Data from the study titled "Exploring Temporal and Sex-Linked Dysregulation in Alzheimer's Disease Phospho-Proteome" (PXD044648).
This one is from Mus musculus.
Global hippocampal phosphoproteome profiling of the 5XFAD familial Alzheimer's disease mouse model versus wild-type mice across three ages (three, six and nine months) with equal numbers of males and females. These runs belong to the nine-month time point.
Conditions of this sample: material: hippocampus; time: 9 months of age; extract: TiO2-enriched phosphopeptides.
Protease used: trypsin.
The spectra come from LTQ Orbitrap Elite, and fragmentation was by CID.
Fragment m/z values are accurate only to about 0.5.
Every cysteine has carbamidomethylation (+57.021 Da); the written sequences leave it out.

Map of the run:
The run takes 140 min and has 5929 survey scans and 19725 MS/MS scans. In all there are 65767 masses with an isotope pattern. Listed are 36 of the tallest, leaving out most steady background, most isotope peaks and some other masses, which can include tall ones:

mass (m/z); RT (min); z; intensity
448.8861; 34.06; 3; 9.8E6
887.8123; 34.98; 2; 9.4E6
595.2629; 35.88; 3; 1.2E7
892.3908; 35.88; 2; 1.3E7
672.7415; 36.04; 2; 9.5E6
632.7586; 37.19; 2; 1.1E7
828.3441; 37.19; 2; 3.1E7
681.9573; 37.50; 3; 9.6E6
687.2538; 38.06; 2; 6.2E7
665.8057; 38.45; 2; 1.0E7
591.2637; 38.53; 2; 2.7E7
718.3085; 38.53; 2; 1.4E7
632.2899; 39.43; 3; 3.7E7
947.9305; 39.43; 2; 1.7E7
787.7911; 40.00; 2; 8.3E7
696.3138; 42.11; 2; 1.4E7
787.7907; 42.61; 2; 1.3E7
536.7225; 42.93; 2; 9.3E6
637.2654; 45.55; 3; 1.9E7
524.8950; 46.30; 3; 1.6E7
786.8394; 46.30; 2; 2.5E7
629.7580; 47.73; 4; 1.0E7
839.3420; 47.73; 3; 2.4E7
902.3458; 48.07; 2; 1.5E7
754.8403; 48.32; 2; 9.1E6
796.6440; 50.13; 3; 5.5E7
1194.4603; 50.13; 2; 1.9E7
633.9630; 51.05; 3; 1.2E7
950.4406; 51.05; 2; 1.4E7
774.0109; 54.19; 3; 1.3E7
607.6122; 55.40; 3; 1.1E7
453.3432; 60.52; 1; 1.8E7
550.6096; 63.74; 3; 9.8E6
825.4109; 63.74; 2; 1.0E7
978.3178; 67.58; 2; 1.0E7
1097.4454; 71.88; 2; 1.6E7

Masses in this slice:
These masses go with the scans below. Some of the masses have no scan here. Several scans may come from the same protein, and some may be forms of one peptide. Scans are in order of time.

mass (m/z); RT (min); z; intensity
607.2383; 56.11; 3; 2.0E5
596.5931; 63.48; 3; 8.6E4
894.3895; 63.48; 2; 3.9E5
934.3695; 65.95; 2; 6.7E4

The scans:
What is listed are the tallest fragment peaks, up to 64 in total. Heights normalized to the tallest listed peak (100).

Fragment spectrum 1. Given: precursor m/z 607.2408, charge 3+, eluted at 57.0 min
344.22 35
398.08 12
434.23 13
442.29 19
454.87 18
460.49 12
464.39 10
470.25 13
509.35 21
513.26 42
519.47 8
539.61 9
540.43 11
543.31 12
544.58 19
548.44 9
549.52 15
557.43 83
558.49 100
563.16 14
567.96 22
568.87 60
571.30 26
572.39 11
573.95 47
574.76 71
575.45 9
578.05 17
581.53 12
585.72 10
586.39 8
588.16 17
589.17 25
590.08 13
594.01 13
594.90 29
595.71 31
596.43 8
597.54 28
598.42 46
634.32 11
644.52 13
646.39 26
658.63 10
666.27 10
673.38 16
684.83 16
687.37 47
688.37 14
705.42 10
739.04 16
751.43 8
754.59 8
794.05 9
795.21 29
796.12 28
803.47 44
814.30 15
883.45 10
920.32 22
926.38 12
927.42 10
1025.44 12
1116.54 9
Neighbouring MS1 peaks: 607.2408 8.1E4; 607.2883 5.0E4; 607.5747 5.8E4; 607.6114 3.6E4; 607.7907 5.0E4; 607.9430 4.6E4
What each peak is: 666.27 = y5 | 454.87 = y7 2+ +IE | 588.16 = y9 2+ +S[Phospho]V | 673.38 = y11 2+ +GN | 739.04 = y12 2+ +M | 803.47 = y13 2+ +E | 344.22 = b3 +DVE | 646.39 = b6 +MGN | 1025.44 = b9 +S[Phospho]VI | 513.26 = b9 2+ | 578.05 = b10 2+ +E | 464.39 = b9-H3PO4 2+ | 568.87 = b10-H2O 2+ | 574.76 = prec-H3PO4 3+
Possible identities:
  DVEMGNS[Phospho]VIEENEM[Oxidation]K - 99%

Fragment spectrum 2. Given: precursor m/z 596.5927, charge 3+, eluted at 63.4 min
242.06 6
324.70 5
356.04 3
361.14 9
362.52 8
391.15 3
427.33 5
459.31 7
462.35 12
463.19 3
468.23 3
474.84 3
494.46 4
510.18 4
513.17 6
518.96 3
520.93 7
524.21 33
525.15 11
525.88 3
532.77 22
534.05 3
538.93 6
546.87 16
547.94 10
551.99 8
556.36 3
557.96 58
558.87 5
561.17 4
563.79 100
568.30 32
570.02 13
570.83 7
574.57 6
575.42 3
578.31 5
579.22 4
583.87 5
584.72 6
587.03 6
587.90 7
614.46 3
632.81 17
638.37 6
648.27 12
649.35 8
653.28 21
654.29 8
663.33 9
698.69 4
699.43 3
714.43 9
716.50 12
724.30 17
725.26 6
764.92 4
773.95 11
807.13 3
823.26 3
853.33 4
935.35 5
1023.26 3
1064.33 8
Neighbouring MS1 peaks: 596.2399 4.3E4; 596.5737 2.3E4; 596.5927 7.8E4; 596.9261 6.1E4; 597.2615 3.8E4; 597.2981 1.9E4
What each peak is: 361.14 = y2 +WR | 524.21 = y3 +Y | 653.28 = y4 +E | 724.30 = y5 +A | 362.52 = y5 2+ | 853.33 = y6 +E | 638.37 = y10 2+ | 773.95 = y13 2+ +PSS | 242.06 = b3 +VAA | 513.17 = b6 +PSS | 935.35 = b10 | 468.23 = b10 2+ | 1064.33 = b11 +E | 532.77 = b11 2+ | 568.30 = b12 2+ +A | 714.43 = b14 2+ +EY | 583.87 = b13-H3PO4 2+ | 632.81 = b13 2+ or y11-H3PO4 2+ | 563.79 = prec-H3PO4 3+ | 525.15 = y3 isotope | 654.29 = y4 isotope
Possible identities:
  VAAPSSS[Phospho]PSAEAEYWR - 90%

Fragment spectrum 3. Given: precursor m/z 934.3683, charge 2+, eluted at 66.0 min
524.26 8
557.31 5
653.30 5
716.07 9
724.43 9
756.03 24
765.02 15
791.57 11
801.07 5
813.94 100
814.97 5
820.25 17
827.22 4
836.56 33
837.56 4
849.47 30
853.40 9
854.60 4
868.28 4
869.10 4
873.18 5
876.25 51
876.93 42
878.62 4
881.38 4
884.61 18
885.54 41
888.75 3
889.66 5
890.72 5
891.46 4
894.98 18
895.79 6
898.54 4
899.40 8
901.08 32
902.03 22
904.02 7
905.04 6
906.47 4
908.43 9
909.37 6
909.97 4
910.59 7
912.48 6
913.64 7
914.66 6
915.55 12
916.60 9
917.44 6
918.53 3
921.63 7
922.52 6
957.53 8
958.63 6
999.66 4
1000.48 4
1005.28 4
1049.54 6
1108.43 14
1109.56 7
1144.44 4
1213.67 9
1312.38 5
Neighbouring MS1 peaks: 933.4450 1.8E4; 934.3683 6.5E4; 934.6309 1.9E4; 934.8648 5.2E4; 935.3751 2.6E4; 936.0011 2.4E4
Against scan 2, this peptide measures about 79.97 Da heavier. Shared peaks include that scan's y3, y4, y5 and y6. Shifted by that mass, divided by the ion's charge: scan 2's b11 to 1144.44, y13 2+ to 813.94.
What each peak is: 524.26 = y3 +YWR | 653.30 = y4 +E | 724.43 = y5 +A | 853.40 = y6 +E | 1108.43 = y9 +PSA | 813.94 = y13 2+ | 849.47 = y14 2+ +A | 1144.44 = b11 | 906.47 = y7-H2O | 885.54 = prec-H3PO4 2+ | 854.60 = y6 isotope | 1109.56 = y9 isotope
Possible identities:
  VAAPSS[Phospho]S[Phospho]PSAEAEYWR - 50%
  VAAPS[Phospho]SS[Phospho]PSAEAEYWR - 30%
  VAAPS[Phospho]S[Phospho]SPSAEAEYWR - 10%
Positional isomers that this scan does not fully resolve.

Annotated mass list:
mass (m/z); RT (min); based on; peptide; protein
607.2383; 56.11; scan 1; DVEMGNS[Phospho]VIEENEM[Oxidation]K; Slc1a3
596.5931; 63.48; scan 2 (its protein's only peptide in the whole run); VAAPSSS[Phospho]PSAEAEYWR; Arfgef3 (rests on one peptide)
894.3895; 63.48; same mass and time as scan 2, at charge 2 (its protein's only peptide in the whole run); VAAPSSS[Phospho]PSAEAEYWR; Arfgef3 (rests on one peptide)
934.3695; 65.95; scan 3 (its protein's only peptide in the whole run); VAAPSS[Phospho]S[Phospho]PSAEAEYWR (site uncertain); Arfgef3 (rests on one peptide)